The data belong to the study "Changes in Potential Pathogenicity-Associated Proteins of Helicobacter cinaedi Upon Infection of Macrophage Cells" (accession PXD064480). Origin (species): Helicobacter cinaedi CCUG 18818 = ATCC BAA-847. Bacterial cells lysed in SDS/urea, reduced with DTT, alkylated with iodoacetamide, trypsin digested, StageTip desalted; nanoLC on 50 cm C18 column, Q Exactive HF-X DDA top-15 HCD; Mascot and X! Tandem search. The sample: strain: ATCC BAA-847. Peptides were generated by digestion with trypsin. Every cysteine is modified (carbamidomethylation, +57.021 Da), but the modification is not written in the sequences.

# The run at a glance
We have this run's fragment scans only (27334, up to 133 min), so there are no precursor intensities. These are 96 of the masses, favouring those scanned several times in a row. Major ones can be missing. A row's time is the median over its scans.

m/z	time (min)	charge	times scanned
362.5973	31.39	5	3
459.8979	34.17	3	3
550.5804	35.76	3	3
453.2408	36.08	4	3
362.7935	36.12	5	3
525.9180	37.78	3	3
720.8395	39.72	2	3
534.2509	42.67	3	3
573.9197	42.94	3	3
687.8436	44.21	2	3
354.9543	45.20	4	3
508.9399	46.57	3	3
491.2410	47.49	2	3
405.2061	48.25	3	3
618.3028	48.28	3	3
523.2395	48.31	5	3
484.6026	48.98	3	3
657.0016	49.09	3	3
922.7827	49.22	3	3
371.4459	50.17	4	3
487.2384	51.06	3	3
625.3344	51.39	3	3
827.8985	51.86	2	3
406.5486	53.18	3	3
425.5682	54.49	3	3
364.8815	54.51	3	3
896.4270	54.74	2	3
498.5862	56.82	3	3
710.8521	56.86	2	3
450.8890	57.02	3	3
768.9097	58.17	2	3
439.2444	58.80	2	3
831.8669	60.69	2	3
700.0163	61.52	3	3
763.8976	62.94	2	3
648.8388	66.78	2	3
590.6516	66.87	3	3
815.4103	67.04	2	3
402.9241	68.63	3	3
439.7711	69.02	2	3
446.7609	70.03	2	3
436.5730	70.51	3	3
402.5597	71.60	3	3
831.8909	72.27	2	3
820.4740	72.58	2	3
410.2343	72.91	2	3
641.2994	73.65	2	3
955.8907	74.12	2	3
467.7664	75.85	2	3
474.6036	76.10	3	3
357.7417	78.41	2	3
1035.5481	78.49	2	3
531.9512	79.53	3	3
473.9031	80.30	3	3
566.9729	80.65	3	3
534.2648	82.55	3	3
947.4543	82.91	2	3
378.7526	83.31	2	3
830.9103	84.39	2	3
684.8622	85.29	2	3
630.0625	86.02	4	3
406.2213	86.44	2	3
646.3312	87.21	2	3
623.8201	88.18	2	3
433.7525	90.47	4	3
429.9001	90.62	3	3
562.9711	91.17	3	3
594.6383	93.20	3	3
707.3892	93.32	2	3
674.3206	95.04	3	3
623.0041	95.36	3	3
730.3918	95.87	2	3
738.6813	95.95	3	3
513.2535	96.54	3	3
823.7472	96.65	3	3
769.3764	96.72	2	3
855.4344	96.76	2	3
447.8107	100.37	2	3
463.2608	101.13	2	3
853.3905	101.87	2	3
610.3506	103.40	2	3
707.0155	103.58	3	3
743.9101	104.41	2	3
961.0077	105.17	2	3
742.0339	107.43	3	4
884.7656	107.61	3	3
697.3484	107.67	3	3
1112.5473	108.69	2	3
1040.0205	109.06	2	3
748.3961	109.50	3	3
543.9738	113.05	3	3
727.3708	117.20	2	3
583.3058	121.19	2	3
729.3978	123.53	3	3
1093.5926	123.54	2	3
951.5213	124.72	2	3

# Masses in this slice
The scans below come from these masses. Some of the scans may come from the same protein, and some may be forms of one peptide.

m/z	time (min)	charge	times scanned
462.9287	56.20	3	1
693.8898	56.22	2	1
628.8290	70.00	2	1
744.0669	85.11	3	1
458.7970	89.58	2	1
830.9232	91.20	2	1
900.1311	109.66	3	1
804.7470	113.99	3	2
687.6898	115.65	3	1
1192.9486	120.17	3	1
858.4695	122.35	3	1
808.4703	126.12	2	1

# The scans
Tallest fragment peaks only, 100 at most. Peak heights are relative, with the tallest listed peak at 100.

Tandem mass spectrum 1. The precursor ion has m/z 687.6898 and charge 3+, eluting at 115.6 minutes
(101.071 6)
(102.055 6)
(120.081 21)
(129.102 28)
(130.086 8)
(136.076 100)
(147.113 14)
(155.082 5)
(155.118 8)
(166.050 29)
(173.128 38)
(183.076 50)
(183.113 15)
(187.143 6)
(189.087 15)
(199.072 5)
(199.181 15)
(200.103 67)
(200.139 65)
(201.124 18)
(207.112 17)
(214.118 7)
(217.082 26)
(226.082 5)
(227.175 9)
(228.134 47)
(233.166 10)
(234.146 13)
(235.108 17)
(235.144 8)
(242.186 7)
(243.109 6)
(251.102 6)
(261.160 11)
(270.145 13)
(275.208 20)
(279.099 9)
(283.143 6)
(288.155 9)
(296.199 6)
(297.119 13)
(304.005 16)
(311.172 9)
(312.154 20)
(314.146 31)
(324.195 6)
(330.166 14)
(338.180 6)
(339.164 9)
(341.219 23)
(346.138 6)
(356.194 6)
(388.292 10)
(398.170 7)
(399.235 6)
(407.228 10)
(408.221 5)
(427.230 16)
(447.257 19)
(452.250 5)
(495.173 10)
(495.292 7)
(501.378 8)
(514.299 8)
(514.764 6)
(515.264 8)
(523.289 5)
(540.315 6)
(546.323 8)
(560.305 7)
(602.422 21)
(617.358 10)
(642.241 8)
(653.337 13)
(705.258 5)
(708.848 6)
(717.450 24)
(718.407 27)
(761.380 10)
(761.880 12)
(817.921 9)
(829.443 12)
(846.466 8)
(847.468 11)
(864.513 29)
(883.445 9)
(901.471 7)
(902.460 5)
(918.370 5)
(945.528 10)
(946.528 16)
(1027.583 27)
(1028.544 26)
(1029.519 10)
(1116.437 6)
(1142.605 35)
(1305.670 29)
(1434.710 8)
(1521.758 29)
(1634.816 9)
Match: AQNLISEYDYFDTLLKK [very high, 99%]
Source protein: UDP-N-acetylmuramoylalanine--D-glutamate ligase (murD, A0AAI8MGZ9)
Peak identities: 136.076 [immonium Y]; 200.103 [b2]; 200.139 [internal NL-CO]; 183.076 [b2-NH3]; 228.134 [internal NL]; 1142.605 [y9]; 314.146 [b3]; 1521.758 [y12]; 864.513 [y7]; 1305.670 [y10]; 129.102 [y1-H2O]; 1027.583 [y8]; 217.082 [internal SE]; 717.450 [y6]; 341.219 [internal NLI]; 602.422 [y5]; 120.081 [immonium F]; 275.208 [y2]; 312.154 [internal ISE-H2O]; 427.230 [b4]; 199.181 [internal LI-CO]; 189.087 [internal SE-CO]; 147.113 [y1]; 330.166 [internal ISE]; 653.337 [y10++]; 297.119 [b3-NH3]; 761.880 [y12++ 13C]; 495.173 [internal SEYD]; 388.292 [y3]; 761.380 [y12++]; 817.921 [y13++]; 1634.816 [y13]; 279.099 [internal YD]; 227.175 [internal LI]; 514.299 [y8++]; 130.086 [y1-NH3]; 1434.710 [y11]; 501.378 [y4]; 242.186 [internal LK]; 708.848 [y11-H2O++]; 102.055 [immonium E]; 251.102 [internal YD-CO]; 101.071 [immonium Q]; 356.194 [internal QNL]; 243.109 [internal QN]; 540.315 [b5]; 399.235 [a4]; 523.289 [b5-NH3]; 199.072 [internal SE-H2O]
Apparently also in the isolation window: SLSLQESGVLVVQTAVNVSK, 3+, precursor 686.72. Ions: 201.124 [b2]; 234.146 [y2]; 288.155 [b3]; 447.257 [y4]; 546.323 [y5]; 617.358 [y6]; 718.407 [y7]; 846.466 [y8]

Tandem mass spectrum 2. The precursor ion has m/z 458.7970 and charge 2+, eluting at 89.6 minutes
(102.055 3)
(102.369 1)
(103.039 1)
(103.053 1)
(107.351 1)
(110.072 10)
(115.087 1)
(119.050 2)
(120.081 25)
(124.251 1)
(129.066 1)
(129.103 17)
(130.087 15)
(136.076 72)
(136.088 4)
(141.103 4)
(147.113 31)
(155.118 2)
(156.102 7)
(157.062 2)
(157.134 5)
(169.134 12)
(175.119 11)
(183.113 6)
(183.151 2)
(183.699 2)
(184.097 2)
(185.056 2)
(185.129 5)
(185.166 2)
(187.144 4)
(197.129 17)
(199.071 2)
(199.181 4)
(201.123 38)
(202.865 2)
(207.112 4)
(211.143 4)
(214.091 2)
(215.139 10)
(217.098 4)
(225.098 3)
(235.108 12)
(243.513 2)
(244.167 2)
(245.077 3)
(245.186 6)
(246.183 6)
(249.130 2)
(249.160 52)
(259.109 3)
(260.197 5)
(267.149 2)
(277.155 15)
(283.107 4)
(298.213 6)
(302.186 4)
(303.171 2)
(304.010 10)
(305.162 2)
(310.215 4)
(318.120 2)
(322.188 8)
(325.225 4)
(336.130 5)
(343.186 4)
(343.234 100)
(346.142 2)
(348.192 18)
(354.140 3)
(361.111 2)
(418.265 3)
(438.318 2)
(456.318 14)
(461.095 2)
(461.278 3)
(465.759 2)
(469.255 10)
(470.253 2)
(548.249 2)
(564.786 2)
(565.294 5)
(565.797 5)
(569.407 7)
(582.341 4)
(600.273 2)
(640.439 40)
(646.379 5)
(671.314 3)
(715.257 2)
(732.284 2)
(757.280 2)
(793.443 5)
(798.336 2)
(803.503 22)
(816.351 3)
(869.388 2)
Match: IYALLPVK [very high, 99%]
Source protein: UDP-N-acetylmuramoylalanine--D-glutamate ligase (murD, A0AAI8MGZ9)
Peak identities: 343.234 [y3]; 136.076 [immonium Y]; 249.160 [a2]; 640.439 [y6]; 147.113 [y1]; 803.503 [y7]; 348.192 [b3]; 197.129 [internal PV]; 129.103 [y1-H2O]; 130.087 [y1-NH3]; 277.155 [b2]; 456.318 [y4]; 235.108 [internal YA]; 169.134 [internal PV-CO]; 569.407 [y5]; 246.183 [y2]; 298.213 [internal ALL]; 185.129 [internal AL]; 157.134 [internal AL-CO]; 211.143 [internal LP]; 207.112 [internal YA-CO]; 310.215 [internal LPV]; 325.225 [y3-H2O]; 461.278 [b4]; 183.151 [internal LP-CO]

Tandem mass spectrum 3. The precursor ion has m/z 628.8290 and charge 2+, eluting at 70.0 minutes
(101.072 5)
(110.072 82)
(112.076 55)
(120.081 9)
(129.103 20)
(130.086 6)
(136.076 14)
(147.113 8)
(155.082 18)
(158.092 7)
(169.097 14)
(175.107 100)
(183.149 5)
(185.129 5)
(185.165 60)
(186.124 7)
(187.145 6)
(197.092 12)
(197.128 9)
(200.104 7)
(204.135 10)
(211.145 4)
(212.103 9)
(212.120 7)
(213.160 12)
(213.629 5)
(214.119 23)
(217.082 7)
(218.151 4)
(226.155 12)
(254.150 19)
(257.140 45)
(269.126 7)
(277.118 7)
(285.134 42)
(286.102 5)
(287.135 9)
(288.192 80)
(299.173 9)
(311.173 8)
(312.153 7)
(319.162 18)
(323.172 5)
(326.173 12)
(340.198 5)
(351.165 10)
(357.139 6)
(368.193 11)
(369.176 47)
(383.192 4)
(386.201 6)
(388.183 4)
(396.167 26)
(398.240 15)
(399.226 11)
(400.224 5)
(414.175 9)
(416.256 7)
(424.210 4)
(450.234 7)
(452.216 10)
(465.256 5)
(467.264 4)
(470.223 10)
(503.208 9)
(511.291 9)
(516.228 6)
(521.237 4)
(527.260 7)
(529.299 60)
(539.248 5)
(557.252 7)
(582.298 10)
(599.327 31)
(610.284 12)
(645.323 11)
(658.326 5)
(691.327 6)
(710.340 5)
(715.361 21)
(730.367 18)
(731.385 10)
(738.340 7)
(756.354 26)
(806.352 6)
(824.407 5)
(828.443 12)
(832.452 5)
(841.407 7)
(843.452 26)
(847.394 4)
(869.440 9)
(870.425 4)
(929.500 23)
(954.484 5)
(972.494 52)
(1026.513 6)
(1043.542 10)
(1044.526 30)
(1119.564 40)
Match: no reliable match
Some peaks fit a peptide that may have been co-isolated: HFEIMPNVGGR, 2+, precursor 628.82. Ions: 285.134 [b2]; 414.175 [b3]; 527.260 [b4]; 599.327 [y6]; 730.367 [y7]; 843.452 [y8]; 972.494 [y9]; 1119.564 [y10]

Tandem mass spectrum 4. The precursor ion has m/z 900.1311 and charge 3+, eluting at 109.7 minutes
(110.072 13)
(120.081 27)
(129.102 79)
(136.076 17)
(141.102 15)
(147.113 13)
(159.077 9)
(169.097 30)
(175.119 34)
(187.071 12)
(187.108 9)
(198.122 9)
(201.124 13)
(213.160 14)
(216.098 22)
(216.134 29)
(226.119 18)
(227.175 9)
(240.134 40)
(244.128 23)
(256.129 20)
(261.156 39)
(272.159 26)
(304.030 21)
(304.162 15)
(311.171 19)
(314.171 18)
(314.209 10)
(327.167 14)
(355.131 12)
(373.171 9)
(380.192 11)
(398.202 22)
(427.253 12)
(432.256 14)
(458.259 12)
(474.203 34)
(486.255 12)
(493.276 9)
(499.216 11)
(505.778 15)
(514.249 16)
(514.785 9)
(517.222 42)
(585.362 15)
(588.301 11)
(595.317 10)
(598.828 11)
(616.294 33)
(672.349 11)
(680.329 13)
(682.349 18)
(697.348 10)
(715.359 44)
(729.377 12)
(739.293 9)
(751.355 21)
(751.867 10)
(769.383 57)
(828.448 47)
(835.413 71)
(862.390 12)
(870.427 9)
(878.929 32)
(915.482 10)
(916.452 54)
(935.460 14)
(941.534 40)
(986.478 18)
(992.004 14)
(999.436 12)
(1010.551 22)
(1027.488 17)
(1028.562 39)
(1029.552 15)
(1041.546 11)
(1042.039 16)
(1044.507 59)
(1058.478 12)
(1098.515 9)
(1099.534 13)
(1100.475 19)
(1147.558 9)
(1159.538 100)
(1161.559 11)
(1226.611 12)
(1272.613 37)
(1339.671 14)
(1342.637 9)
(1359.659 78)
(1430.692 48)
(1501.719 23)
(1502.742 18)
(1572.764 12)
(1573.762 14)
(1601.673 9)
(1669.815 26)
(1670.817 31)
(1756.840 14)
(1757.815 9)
Match: DASKDVVLLSPAAASLDQFSSYKER as its M+1 isotope [very high, 99%]
Source protein: UDP-N-acetylmuramoylalanine--D-glutamate ligase (murD, A0AAI8MGZ9)
Peak identities: 1159.538 [y9]; 1359.659 [y11]; 835.413 [y15++]; 1044.507 [y8]; 769.383 [y6]; 916.452 [y7]; 1430.692 [y12]; 828.448 [b8]; 715.359 [b7]; 517.222 [b5]; 240.134 [internal PAA]; 941.534 [b9]; 1028.562 [b10]; 1272.613 [y10]; 175.119 [y1]; 616.294 [b6]; 878.929 [y16++]; 1670.817 [y15 13C]; 169.097 [internal PA]; 216.134 [internal SK]; 120.081 [immonium F]; 1669.815 [y15]; 272.159 [internal ASL]; 244.128 [internal KD]; 1501.719 [y13]; 1010.551 [b10-H2O]; 398.202 [internal PAAAS]; 751.355 [y13++]; 256.129 [internal SPA]; 311.171 [internal PAAA]; 682.349 [y5]; 314.171 [internal DVV]; 1027.488 [y8-NH3]; 136.076 [immonium Y]; 514.249 [y8-NH3++]; 1042.039 [y19++ 13C]; 505.778 [b10-H2O++]; 141.102 [internal PA-CO]; 304.162 [y2]; 992.004 [y18++]; 327.167 [internal SPAA]; 432.256 [y3]; 213.160 [internal VL]; 1573.762 [y14 13C]; 935.460 [y17++]; 1756.840 [y16]; 680.329 [y11++]; 201.124 [internal LS]; 187.071 [b2]; 427.253 [internal DVVL]; 1572.764 [y14]; 598.828 [b12++]; 499.216 [b5-H2O]; 1041.546 [y19++]; 588.301 [a6]; 697.348 [b7-H2O]; 314.209 [internal LLS]; 595.317 [y4]; 159.077 [a2]; 198.122 [internal SK-H2O]; 227.175 [internal LL]; 870.427 [y16-NH3++]; 514.785 [b10++]; 1342.637 [y11-NH3]

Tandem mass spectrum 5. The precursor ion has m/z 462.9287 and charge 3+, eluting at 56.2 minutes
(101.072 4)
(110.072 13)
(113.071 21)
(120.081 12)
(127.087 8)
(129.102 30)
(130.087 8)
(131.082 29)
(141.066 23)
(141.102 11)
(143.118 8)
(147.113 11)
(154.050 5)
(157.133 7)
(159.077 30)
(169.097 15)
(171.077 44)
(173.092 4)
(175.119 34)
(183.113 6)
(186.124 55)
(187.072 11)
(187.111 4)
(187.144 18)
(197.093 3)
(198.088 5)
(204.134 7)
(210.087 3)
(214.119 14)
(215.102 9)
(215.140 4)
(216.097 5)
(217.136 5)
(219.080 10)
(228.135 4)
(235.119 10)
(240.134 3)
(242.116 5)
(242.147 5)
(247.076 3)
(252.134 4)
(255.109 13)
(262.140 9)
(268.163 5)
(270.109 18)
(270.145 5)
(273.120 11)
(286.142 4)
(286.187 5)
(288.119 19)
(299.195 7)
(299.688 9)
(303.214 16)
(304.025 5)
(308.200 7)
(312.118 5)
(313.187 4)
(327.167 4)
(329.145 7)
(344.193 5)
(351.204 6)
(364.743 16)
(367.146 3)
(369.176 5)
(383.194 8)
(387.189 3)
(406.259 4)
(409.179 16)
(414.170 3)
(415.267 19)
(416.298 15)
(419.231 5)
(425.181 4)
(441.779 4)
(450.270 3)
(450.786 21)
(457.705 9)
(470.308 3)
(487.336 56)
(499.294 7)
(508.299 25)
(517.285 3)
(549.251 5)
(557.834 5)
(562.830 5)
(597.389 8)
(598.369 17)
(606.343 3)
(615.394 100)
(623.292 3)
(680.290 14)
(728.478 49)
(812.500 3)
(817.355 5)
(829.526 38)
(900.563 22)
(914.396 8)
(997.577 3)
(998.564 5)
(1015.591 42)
Match: GTNVDATIQAIKR [very high, 99%]
Source protein: UDP-N-acetylmuramoylalanine--D-glutamate ligase (murD, A0AAI8MGZ9)
Peak identities: 615.394 [y5]; 487.336 [y4]; 186.124 [internal NV-CO]; 728.478 [y6]; 1015.591 [y9]; 829.526 [y7]; 175.119 [y1]; 159.077 [b2]; 131.082 [a2]; 508.299 [y9++]; 141.066 [b2-H2O]; 900.563 [y8]; 450.786 [y8++]; 288.119 [internal DAT]; 415.267 [y7++]; 270.109 [internal DAT-H2O]; 187.144 [internal TI-CO]; 598.369 [y5-NH3]; 364.743 [y6++]; 303.214 [y2]; 416.298 [y3]; 214.119 [internal NV]; 255.109 [b3-H2O]; 187.072 [internal DA]; 273.120 [b3]; 299.688 [y5-NH3++]; 215.102 [internal VD]; 308.200 [y5++]; 499.294 [y9-H2O++]; 329.145 [internal NVD]; 998.564 [y9-NH3]; 198.088 [internal TN-H2O]; 216.097 [internal TN]; 286.187 [y2-NH3]; 557.834 [y10++]; 101.072 [immonium Q]; 286.142 [internal VDA]; 406.259 [y7-H2O++]; 313.187 [internal IQA]; 173.092 [internal AT]; 215.140 [internal TI]; 441.779 [y8-H2O++]; 812.500 [y7-NH3]; 387.189 [internal VDAT]; 997.577 [y9-H2O]; 606.343 [y11-NH3++]; 470.308 [y4-NH3]

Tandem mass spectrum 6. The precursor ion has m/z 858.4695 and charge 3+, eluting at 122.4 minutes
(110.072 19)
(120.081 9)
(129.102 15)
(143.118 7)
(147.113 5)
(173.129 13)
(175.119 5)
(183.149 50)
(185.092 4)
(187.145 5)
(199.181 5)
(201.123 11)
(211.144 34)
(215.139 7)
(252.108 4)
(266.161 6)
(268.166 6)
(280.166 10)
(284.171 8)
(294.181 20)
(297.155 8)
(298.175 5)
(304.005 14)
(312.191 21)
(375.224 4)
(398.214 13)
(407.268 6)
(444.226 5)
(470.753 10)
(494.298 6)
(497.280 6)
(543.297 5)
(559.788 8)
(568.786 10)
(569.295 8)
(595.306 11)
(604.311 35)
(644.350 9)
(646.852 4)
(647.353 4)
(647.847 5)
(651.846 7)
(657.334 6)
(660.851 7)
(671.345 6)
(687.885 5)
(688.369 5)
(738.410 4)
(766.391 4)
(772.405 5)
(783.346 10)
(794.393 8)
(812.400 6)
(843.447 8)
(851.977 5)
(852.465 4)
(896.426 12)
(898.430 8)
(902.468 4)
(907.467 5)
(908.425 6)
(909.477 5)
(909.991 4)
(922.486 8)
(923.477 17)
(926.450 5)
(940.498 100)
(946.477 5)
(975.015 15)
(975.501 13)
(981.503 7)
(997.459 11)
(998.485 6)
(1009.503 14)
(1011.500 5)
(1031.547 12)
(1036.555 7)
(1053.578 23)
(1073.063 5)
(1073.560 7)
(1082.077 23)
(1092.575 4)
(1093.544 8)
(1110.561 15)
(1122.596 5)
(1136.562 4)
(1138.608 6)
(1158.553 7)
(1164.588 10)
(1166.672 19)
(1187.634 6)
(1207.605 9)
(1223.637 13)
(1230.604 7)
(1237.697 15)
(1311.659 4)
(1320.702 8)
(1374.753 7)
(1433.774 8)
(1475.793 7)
Match: LSPLTIMDNLTHAIIPAQFVNHK [very high, 99%]
Source protein: UDP-N-acetylmuramoylalanine--D-glutamate ligase (murD, A0AAI8MGZ9)
Peak identities: 940.498 [y8]; 183.149 [internal PL-CO]; 211.144 [internal PL]; 1053.578 [y9]; 1082.077 [y19++]; 312.191 [internal PLT]; 294.181 [internal PLT-H2O]; 110.072 [immonium H]; 1166.672 [y10]; 923.477 [y8-NH3]; 975.015 [y17++]; 129.102 [y1-H2O]; 1237.697 [y11]; 398.214 [y3]; 173.129 [a2]; 1031.547 [y18++]; 201.123 [b2]; 280.166 [b3-H2O]; 470.753 [y8++]; 120.081 [immonium F]; 644.350 [y5]; 843.447 [y7]; 297.155 [internal PAQ]; 284.171 [y2]; 1374.753 [y12]; 1475.793 [y13]; 215.139 [internal LT]; 1036.555 [y9-NH3]; 1073.560 [y19-NH3++]; 494.298 [b5-H2O]; 497.280 [y4]; 657.334 [internal PAQFVN]; 671.345 [internal PLTIMD]; 1138.608 [y20++]; 266.161 [y2-H2O]; 444.226 [internal PAQF]; 298.175 [b3]; 851.977 [y15++]; 187.145 [internal LT-CO]; 909.477 [y16++]; 772.405 [y6]; 147.113 [y1]; 687.885 [y12++]; 1073.063 [y19-H2O++]; 252.108 [internal NH]; 185.092 [internal SP]; 738.410 [y13++]; 852.465 [precursor-H2O+++]

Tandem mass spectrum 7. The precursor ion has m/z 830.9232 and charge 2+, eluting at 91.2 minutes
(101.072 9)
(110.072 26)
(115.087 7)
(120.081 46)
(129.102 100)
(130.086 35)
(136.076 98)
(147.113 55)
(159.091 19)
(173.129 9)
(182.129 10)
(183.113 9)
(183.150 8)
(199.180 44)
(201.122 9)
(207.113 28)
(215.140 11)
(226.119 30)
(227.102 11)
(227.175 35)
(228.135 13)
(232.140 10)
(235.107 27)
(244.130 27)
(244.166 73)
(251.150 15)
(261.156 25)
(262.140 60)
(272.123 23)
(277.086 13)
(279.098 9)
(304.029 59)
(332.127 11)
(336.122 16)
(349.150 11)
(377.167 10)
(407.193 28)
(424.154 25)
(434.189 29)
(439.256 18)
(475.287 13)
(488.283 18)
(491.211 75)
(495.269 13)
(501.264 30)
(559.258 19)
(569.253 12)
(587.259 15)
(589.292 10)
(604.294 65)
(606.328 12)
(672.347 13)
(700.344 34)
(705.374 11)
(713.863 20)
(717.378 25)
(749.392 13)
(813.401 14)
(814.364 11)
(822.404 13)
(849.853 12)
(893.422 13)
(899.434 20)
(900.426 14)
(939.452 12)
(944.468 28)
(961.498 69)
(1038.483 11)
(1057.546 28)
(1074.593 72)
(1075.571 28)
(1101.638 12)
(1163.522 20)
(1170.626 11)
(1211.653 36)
Match: YANTHLMLILGGDDK [very high, 99%]
Source protein: UDP-N-acetylmuramoylalanine--D-glutamate ligase (murD, A0AAI8MGZ9)
Peak identities: 129.102 [y1-H2O]; 136.076 [immonium Y]; 491.211 [y5]; 1074.593 [y10]; 961.498 [y9]; 604.294 [y6]; 262.140 [y2]; 147.113 [y1]; 199.180 [internal LI-CO]; 1211.653 [y11]; 227.175 [internal LI]; 130.086 [y1-NH3]; 700.344 [b6]; 434.189 [y4]; 944.468 [b8]; 207.113 [a2]; 407.193 [b7-H2O++]; 1057.546 [b9]; 235.107 [b2]; 244.130 [y2-H2O]; 110.072 [immonium H]; 717.378 [y7]; 713.863 [y13++]; 587.259 [b5]; 251.150 [internal HL]; 672.347 [a6]; 822.404 [precursor-NH3++]; 228.135 [internal LGG]; 749.392 [y14++]; 569.253 [b5-H2O]; 606.328 [y11++]; 814.364 [b7-NH3]; 349.150 [b3]; 332.127 [b3-NH3]; 1170.626 [b10]; 377.167 [y3]

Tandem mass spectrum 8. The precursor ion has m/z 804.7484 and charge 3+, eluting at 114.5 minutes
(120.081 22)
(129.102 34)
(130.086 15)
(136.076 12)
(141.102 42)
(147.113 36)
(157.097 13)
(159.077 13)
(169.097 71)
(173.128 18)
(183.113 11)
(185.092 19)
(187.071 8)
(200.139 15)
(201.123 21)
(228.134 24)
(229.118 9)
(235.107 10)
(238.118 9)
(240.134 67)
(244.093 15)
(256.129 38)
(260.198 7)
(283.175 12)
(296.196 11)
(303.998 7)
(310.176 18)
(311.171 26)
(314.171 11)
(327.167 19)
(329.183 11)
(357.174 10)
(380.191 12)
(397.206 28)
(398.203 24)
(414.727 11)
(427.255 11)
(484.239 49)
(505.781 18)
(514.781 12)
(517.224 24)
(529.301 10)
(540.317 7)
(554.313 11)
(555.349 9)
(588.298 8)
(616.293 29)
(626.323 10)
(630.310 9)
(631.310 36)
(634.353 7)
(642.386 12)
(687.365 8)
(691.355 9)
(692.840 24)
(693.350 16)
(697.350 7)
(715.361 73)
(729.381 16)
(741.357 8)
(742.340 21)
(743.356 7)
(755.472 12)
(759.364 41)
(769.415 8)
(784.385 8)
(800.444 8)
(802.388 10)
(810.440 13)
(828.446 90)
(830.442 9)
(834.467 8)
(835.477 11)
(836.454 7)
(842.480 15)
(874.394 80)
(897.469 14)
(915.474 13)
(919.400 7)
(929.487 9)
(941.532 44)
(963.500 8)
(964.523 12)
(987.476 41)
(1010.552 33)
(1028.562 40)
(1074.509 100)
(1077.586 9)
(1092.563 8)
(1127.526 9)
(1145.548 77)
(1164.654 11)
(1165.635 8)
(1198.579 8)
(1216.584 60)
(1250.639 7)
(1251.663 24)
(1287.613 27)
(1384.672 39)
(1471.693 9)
Match: DASKDVVLLSPAAASLDQFSSYK [very high, 99%]
Source protein: UDP-N-acetylmuramoylalanine--D-glutamate ligase (murD, A0AAI8MGZ9)
Peak identities: 1074.509 [y9]; 828.446 [b8]; 874.394 [y7]; 1145.548 [y10]; 715.361 [b7]; 169.097 [internal PA]; 240.134 [internal PAA]; 1216.584 [y11]; 484.239 [y4]; 941.532 [b9]; 141.102 [internal PA-CO]; 987.476 [y8]; 759.364 [y6]; 1028.562 [b10]; 1384.672 [y13]; 256.129 [internal SPA]; 147.113 [y1]; 631.310 [y5]; 129.102 [y1-H2O]; 1010.552 [b10-H2O]; 616.293 [b6]; 397.206 [y3]; 1287.613 [y12]; 311.171 [internal PAAA]; 398.203 [internal PAAAS]; 517.224 [b5]; 692.840 [y13++]; 120.081 [immonium F]; 201.123 [internal LS]; 742.340 [y6-NH3]; 327.167 [internal SPAA]; 185.092 [internal SP]; 173.128 [internal LS-CO]; 505.781 [b10-H2O++]; 310.176 [y2]; 130.086 [y1-NH3]; 244.093 [internal DQ]; 159.077 [a2]; 810.440 [b8-H2O]; 157.097 [internal SP-CO]; 380.191 [y6++]; 514.781 [b10++]; 136.076 [immonium Y]; 427.255 [internal DVVL]; 414.727 [b8++]; 183.113 [internal LS-H2O]; 314.171 [internal DVV]; 357.174 [internal LDQ]; 235.107 [internal FS]; 229.118 [internal LD]; 1471.693 [y14]; 238.118 [internal SPA-H2O]; 1127.526 [y10-H2O]; 687.365 [a7]; 187.071 [b2]; 784.385 [y15-NH3++]; 588.298 [a6]; 741.357 [y6-H2O]; 1198.579 [y11-H2O]; 697.350 [b7-H2O]; 634.353 [b13++]

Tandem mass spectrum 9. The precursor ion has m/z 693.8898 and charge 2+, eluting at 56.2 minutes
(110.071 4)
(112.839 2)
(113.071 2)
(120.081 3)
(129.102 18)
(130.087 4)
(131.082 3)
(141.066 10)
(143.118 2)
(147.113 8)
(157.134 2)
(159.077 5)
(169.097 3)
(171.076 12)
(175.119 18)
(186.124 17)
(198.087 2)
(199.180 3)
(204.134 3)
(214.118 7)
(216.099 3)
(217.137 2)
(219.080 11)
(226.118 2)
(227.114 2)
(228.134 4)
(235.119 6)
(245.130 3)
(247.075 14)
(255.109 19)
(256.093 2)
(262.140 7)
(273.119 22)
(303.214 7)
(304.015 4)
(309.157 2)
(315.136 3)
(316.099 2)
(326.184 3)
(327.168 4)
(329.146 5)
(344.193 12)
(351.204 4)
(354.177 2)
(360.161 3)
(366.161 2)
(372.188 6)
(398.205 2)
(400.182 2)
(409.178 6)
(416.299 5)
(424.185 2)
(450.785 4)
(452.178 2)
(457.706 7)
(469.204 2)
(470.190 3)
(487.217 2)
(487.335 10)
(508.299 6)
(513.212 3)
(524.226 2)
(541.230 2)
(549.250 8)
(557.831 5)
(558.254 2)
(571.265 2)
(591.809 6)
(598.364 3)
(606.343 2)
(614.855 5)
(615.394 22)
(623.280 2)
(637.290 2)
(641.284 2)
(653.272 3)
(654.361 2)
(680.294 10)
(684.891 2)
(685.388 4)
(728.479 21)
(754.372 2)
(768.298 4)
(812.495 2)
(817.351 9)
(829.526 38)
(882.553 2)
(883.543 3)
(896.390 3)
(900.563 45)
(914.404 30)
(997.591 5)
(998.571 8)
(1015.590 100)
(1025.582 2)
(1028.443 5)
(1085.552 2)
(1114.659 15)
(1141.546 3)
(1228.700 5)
Same neutral mass as scan 5, at another charge and at about the same time. Shared peaks include scan 5's y5, y6, y7, y8, y8++, y9, y9++ and y10++.
Match: GTNVDATIQAIKR [very high, 99%]
Source protein: UDP-N-acetylmuramoylalanine--D-glutamate ligase (murD, A0AAI8MGZ9)
Peak identities: 1015.590 [y9]; 900.563 [y8]; 829.526 [y7]; 615.394 [y5]; 273.119 [b3]; 728.479 [y6]; 255.109 [b3-H2O]; 175.119 [y1]; 186.124 [internal NV-CO]; 1114.659 [y10]; 344.193 [a4]; 141.066 [b2-H2O]; 487.335 [y4]; 998.571 [y9-NH3]; 303.214 [y2]; 214.118 [internal NV]; 508.299 [y9++]; 372.188 [b4]; 1228.700 [y11]; 159.077 [b2]; 416.299 [y3]; 557.831 [y10++]; 614.855 [y11++]; 329.146 [internal NVD]; 450.785 [y8++]; 685.388 [precursor-H2O++ 13C]; 470.190 [b5-NH3]; 131.082 [a2]; 598.364 [y5-NH3]; 216.099 [internal TN]; 883.543 [y8-NH3]; 641.284 [b7-H2O]; 684.891 [precursor-H2O++]; 487.217 [b5]; 558.254 [b6]; 469.204 [b5-H2O]; 541.230 [b6-NH3]; 754.372 [b8-H2O]; 812.495 [y7-NH3]; 882.553 [y8-H2O]; 198.087 [internal TN-H2O]; 606.343 [y11-NH3++]; 354.177 [b4-H2O]; 256.093 [b3-NH3]; 400.182 [internal NVDA]

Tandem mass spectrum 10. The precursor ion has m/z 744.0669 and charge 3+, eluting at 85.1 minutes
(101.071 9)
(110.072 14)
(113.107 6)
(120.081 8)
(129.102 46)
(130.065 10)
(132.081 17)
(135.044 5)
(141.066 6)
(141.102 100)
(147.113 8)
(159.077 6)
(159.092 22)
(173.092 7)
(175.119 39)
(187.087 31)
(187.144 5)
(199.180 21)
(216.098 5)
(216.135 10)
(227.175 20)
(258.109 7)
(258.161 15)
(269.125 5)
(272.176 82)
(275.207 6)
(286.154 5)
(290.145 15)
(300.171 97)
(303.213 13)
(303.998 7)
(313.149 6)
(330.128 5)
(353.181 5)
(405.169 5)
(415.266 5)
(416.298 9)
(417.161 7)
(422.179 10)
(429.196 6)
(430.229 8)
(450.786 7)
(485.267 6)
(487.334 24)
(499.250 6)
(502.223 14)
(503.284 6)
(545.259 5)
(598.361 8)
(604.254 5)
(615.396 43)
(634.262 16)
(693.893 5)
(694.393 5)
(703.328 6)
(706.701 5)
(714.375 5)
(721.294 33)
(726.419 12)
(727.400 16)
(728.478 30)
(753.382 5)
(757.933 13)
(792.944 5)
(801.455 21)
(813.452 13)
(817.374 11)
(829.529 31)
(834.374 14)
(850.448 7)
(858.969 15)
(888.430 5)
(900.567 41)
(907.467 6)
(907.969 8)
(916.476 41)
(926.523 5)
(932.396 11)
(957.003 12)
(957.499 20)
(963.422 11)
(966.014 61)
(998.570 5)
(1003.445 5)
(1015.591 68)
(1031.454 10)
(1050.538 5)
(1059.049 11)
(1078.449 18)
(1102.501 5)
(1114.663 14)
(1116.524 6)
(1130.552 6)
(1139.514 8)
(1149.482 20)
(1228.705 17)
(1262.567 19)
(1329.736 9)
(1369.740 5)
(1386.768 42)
Compared with scan 9, the neutral mass is about 843.41 Da heavier. Recurring here: scan 9's y5, y6, y7, y8, y8++, y9, y10 and y11. Shifted by that mass: scan 9's b3 to 1116.524 (b10 here).
Match: LWVDDSKGTNVDATIQAIKR [very high, 99%]
Source protein: UDP-N-acetylmuramoylalanine--D-glutamate ligase (murD, A0AAI8MGZ9)
Peak identities: 300.171 [b2]; 272.176 [a2]; 1015.591 [y9]; 966.014 [y18++]; 615.396 [y5]; 1386.768 [y13]; 916.476 [y17++]; 900.567 [y8]; 175.119 [y1]; 829.529 [y7]; 728.478 [y6]; 487.334 [y4]; 159.092 [immonium W]; 801.455 [y15++]; 957.499 [y18-NH3++]; 1228.705 [y11]; 858.969 [y16++]; 258.161 [internal WV-CO]; 1114.663 [y10]; 757.933 [y14++]; 303.213 [y2]; 957.003 [y18-H2O++]; 1059.049 [y19++]; 216.135 [internal SK]; 1329.736 [y12]; 101.071 [immonium Q]; 416.298 [y3]; 907.969 [y17-NH3++]; 598.361 [y5-NH3]; 450.786 [y8++]; 173.092 [internal AT]; 417.161 [internal VDDS]; 850.448 [y16-NH3++]; 1116.524 [b10]; 141.066 [internal GT-H2O]; 159.077 [internal GT]; 907.467 [y17-H2O++]; 1050.538 [y19-NH3++]; 1369.740 [y13-NH3]; 216.098 [internal TN]; 415.266 [y7++]; 998.570 [y9-NH3]; 694.393 [y13++ 13C]; 693.893 [y13++]; 286.154 [internal WV]; 792.944 [y15-NH3++]; 330.128 [internal VDD]
Apparently also in the isolation window: IILADEISPDSCR, 2+, precursor 744.87. Ions: 227.175 [b2]; 422.179 [y3]; 634.262 [y5]; 721.294 [y6]; 834.374 [y7]; 963.422 [y8]; 1078.449 [y9]; 1149.482 [y10]; 1262.567 [y11]

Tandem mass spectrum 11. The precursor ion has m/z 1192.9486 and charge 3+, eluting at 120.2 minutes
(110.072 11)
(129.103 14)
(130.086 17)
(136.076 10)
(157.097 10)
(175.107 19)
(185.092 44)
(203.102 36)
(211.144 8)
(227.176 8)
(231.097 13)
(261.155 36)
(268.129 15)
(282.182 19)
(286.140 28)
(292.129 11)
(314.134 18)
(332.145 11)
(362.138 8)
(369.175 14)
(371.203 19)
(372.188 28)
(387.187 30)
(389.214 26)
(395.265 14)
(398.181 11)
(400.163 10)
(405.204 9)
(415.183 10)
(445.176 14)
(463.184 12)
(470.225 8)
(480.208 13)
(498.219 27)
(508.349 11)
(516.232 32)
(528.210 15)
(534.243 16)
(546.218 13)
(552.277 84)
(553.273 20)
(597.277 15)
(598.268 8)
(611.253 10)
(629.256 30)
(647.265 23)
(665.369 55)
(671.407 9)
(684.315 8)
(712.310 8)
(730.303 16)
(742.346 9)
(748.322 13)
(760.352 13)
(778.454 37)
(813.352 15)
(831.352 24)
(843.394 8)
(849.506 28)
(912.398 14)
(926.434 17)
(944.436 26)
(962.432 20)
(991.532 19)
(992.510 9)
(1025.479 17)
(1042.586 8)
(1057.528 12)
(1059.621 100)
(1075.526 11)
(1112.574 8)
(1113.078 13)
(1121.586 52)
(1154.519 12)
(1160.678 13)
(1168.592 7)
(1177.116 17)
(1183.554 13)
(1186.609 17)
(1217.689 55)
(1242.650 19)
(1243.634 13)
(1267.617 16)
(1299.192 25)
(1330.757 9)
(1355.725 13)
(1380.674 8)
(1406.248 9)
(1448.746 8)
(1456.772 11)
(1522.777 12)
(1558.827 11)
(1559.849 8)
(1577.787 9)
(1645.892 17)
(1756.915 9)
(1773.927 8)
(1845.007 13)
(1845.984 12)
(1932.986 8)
Match: TTTTEMTTLLLEPYHAQSGGNIGTPLALLYQNK [very high, 99%]
Source protein: UDP-N-acetylmuramoylalanine--D-glutamate ligase (murD, A0AAI8MGZ9)
Peak identities: 1059.621 [y9]; 552.277 [y4]; 665.369 [y5]; 1217.689 [y11]; 1121.586 [y21++]; 185.092 [b2-H2O]; 778.454 [y6]; 203.102 [b2]; 261.155 [y2]; 516.232 [b5-H2O]; 387.187 [b4-H2O]; 286.140 [b3-H2O]; 372.188 [y3-NH3]; 389.214 [y3]; 1299.192 [y24++]; 647.265 [b6-H2O]; 962.432 [b9-H2O]; 371.203 [y3-H2O]; 282.182 [internal PLA]; 1242.650 [y23++]; 175.107 [a2]; 991.532 [y19++]; 314.134 [internal TTE-H2O]; 130.086 [y1-NH3]; 1177.116 [y22-H2O++]; 1645.892 [y16]; 534.243 [b5]; 597.277 [internal PYHAQ]; 268.129 [y4-NH3++]; 129.103 [y1-H2O]; 395.265 [internal PLAL]; 231.097 [internal TE]; 1845.007 [y18]; 1160.678 [y10]; 1113.078 [y21-NH3++]; 1355.725 [y25++]; 748.322 [b7-H2O]; 463.184 [internal TTEM]; 508.349 [internal PLALL]; 292.129 [internal YQ]; 398.181 [internal PYH]; 1075.526 [b10-H2O]; 332.145 [internal TTE]; 110.072 [immonium H]; 1456.772 [y27++]; 136.076 [immonium Y]; 1406.248 [y26++]; 1330.757 [y12]; 1577.787 [b14-H2O]; 405.204 [b4]; 1756.915 [y17-NH3]; 1042.586 [y9-NH3]; 1773.927 [y17]; 684.315 [internal PYHAQS]; 227.176 [internal LL]; 1112.574 [y21-H2O++]; 362.138 [internal TEM]; 211.144 [internal PL]

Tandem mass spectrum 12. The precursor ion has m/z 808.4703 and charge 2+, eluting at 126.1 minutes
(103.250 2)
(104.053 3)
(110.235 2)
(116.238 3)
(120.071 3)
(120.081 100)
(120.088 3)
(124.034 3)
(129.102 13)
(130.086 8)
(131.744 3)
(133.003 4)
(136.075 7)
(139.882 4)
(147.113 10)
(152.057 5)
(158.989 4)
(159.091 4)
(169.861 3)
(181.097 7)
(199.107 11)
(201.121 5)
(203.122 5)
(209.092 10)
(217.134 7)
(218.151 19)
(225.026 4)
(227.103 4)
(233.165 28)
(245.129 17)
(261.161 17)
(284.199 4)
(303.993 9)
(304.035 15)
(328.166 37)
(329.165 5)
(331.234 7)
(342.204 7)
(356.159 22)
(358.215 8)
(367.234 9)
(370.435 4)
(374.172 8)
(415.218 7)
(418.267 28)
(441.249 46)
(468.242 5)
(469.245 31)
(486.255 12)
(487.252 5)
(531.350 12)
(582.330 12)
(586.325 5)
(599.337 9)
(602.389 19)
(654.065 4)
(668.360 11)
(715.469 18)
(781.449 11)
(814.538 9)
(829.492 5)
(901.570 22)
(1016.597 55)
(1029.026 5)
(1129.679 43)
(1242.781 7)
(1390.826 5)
Match: EPFLLDSVIALSIAK [very high, 99%]
Source protein: UDP-N-acetylmuramoylalanine--D-glutamate ligase (murD, A0AAI8MGZ9)
Peak identities: 120.081 [immonium F]; 1016.597 [y10]; 1129.679 [y11]; 469.245 [b4-H2O]; 233.165 [internal FL-CO]; 418.267 [y4]; 356.159 [b3-H2O]; 901.570 [y9]; 218.151 [y2]; 602.389 [y6]; 715.469 [y7]; 261.161 [internal FL]; 245.129 [internal PF]; 129.102 [y1-H2O]; 582.330 [b5-H2O]; 531.350 [y5]; 199.107 [a2]; 209.092 [b2-H2O]; 147.113 [y1]; 814.538 [y8]; 374.172 [b3]; 130.086 [y1-NH3]; 358.215 [internal PFL]; 415.218 [internal LDSV]; 1242.781 [y12]; 342.204 [internal LLD]; 331.234 [y3]; 217.134 [internal PF-CO]; 487.252 [b4]; 586.325 [internal PFLLD]; 201.121 [y2-NH3]; 284.199 [internal VIA]; 227.103 [b2]

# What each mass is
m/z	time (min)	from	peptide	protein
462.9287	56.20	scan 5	GTNVDATIQAIKR	murD
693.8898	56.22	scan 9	GTNVDATIQAIKR	murD
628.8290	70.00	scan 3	unknown	-
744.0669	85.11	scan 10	LWVDDSKGTNVDATIQAIKR	murD
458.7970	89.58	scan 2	IYALLPVK	murD
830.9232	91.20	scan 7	YANTHLMLILGGDDK	murD
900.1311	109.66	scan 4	DASKDVVLLSPAAASLDQFSSYKER as its M+1 isotope	murD
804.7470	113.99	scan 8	DASKDVVLLSPAAASLDQFSSYK	murD
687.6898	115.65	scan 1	AQNLISEYDYFDTLLKK	murD
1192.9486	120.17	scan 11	TTTTEMTTLLLEPYHAQSGGNIGTPLALLYQNK	murD
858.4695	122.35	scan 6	LSPLTIMDNLTHAIIPAQFVNHK	murD
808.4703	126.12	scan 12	EPFLLDSVIALSIAK	murD

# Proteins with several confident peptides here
- Scans 1, 2, 4, 5, 6, 7, 8, 9, 10, 11 and 12: 10 peptides of UDP-N-acetylmuramoylalanine--D-glutamate ligase (murD, A0AAI8MGZ9). These scans cover residues 75-91, 108-140, 164-171, 189-211, 244-258, 289-323 and 385-409 of its 421 residues.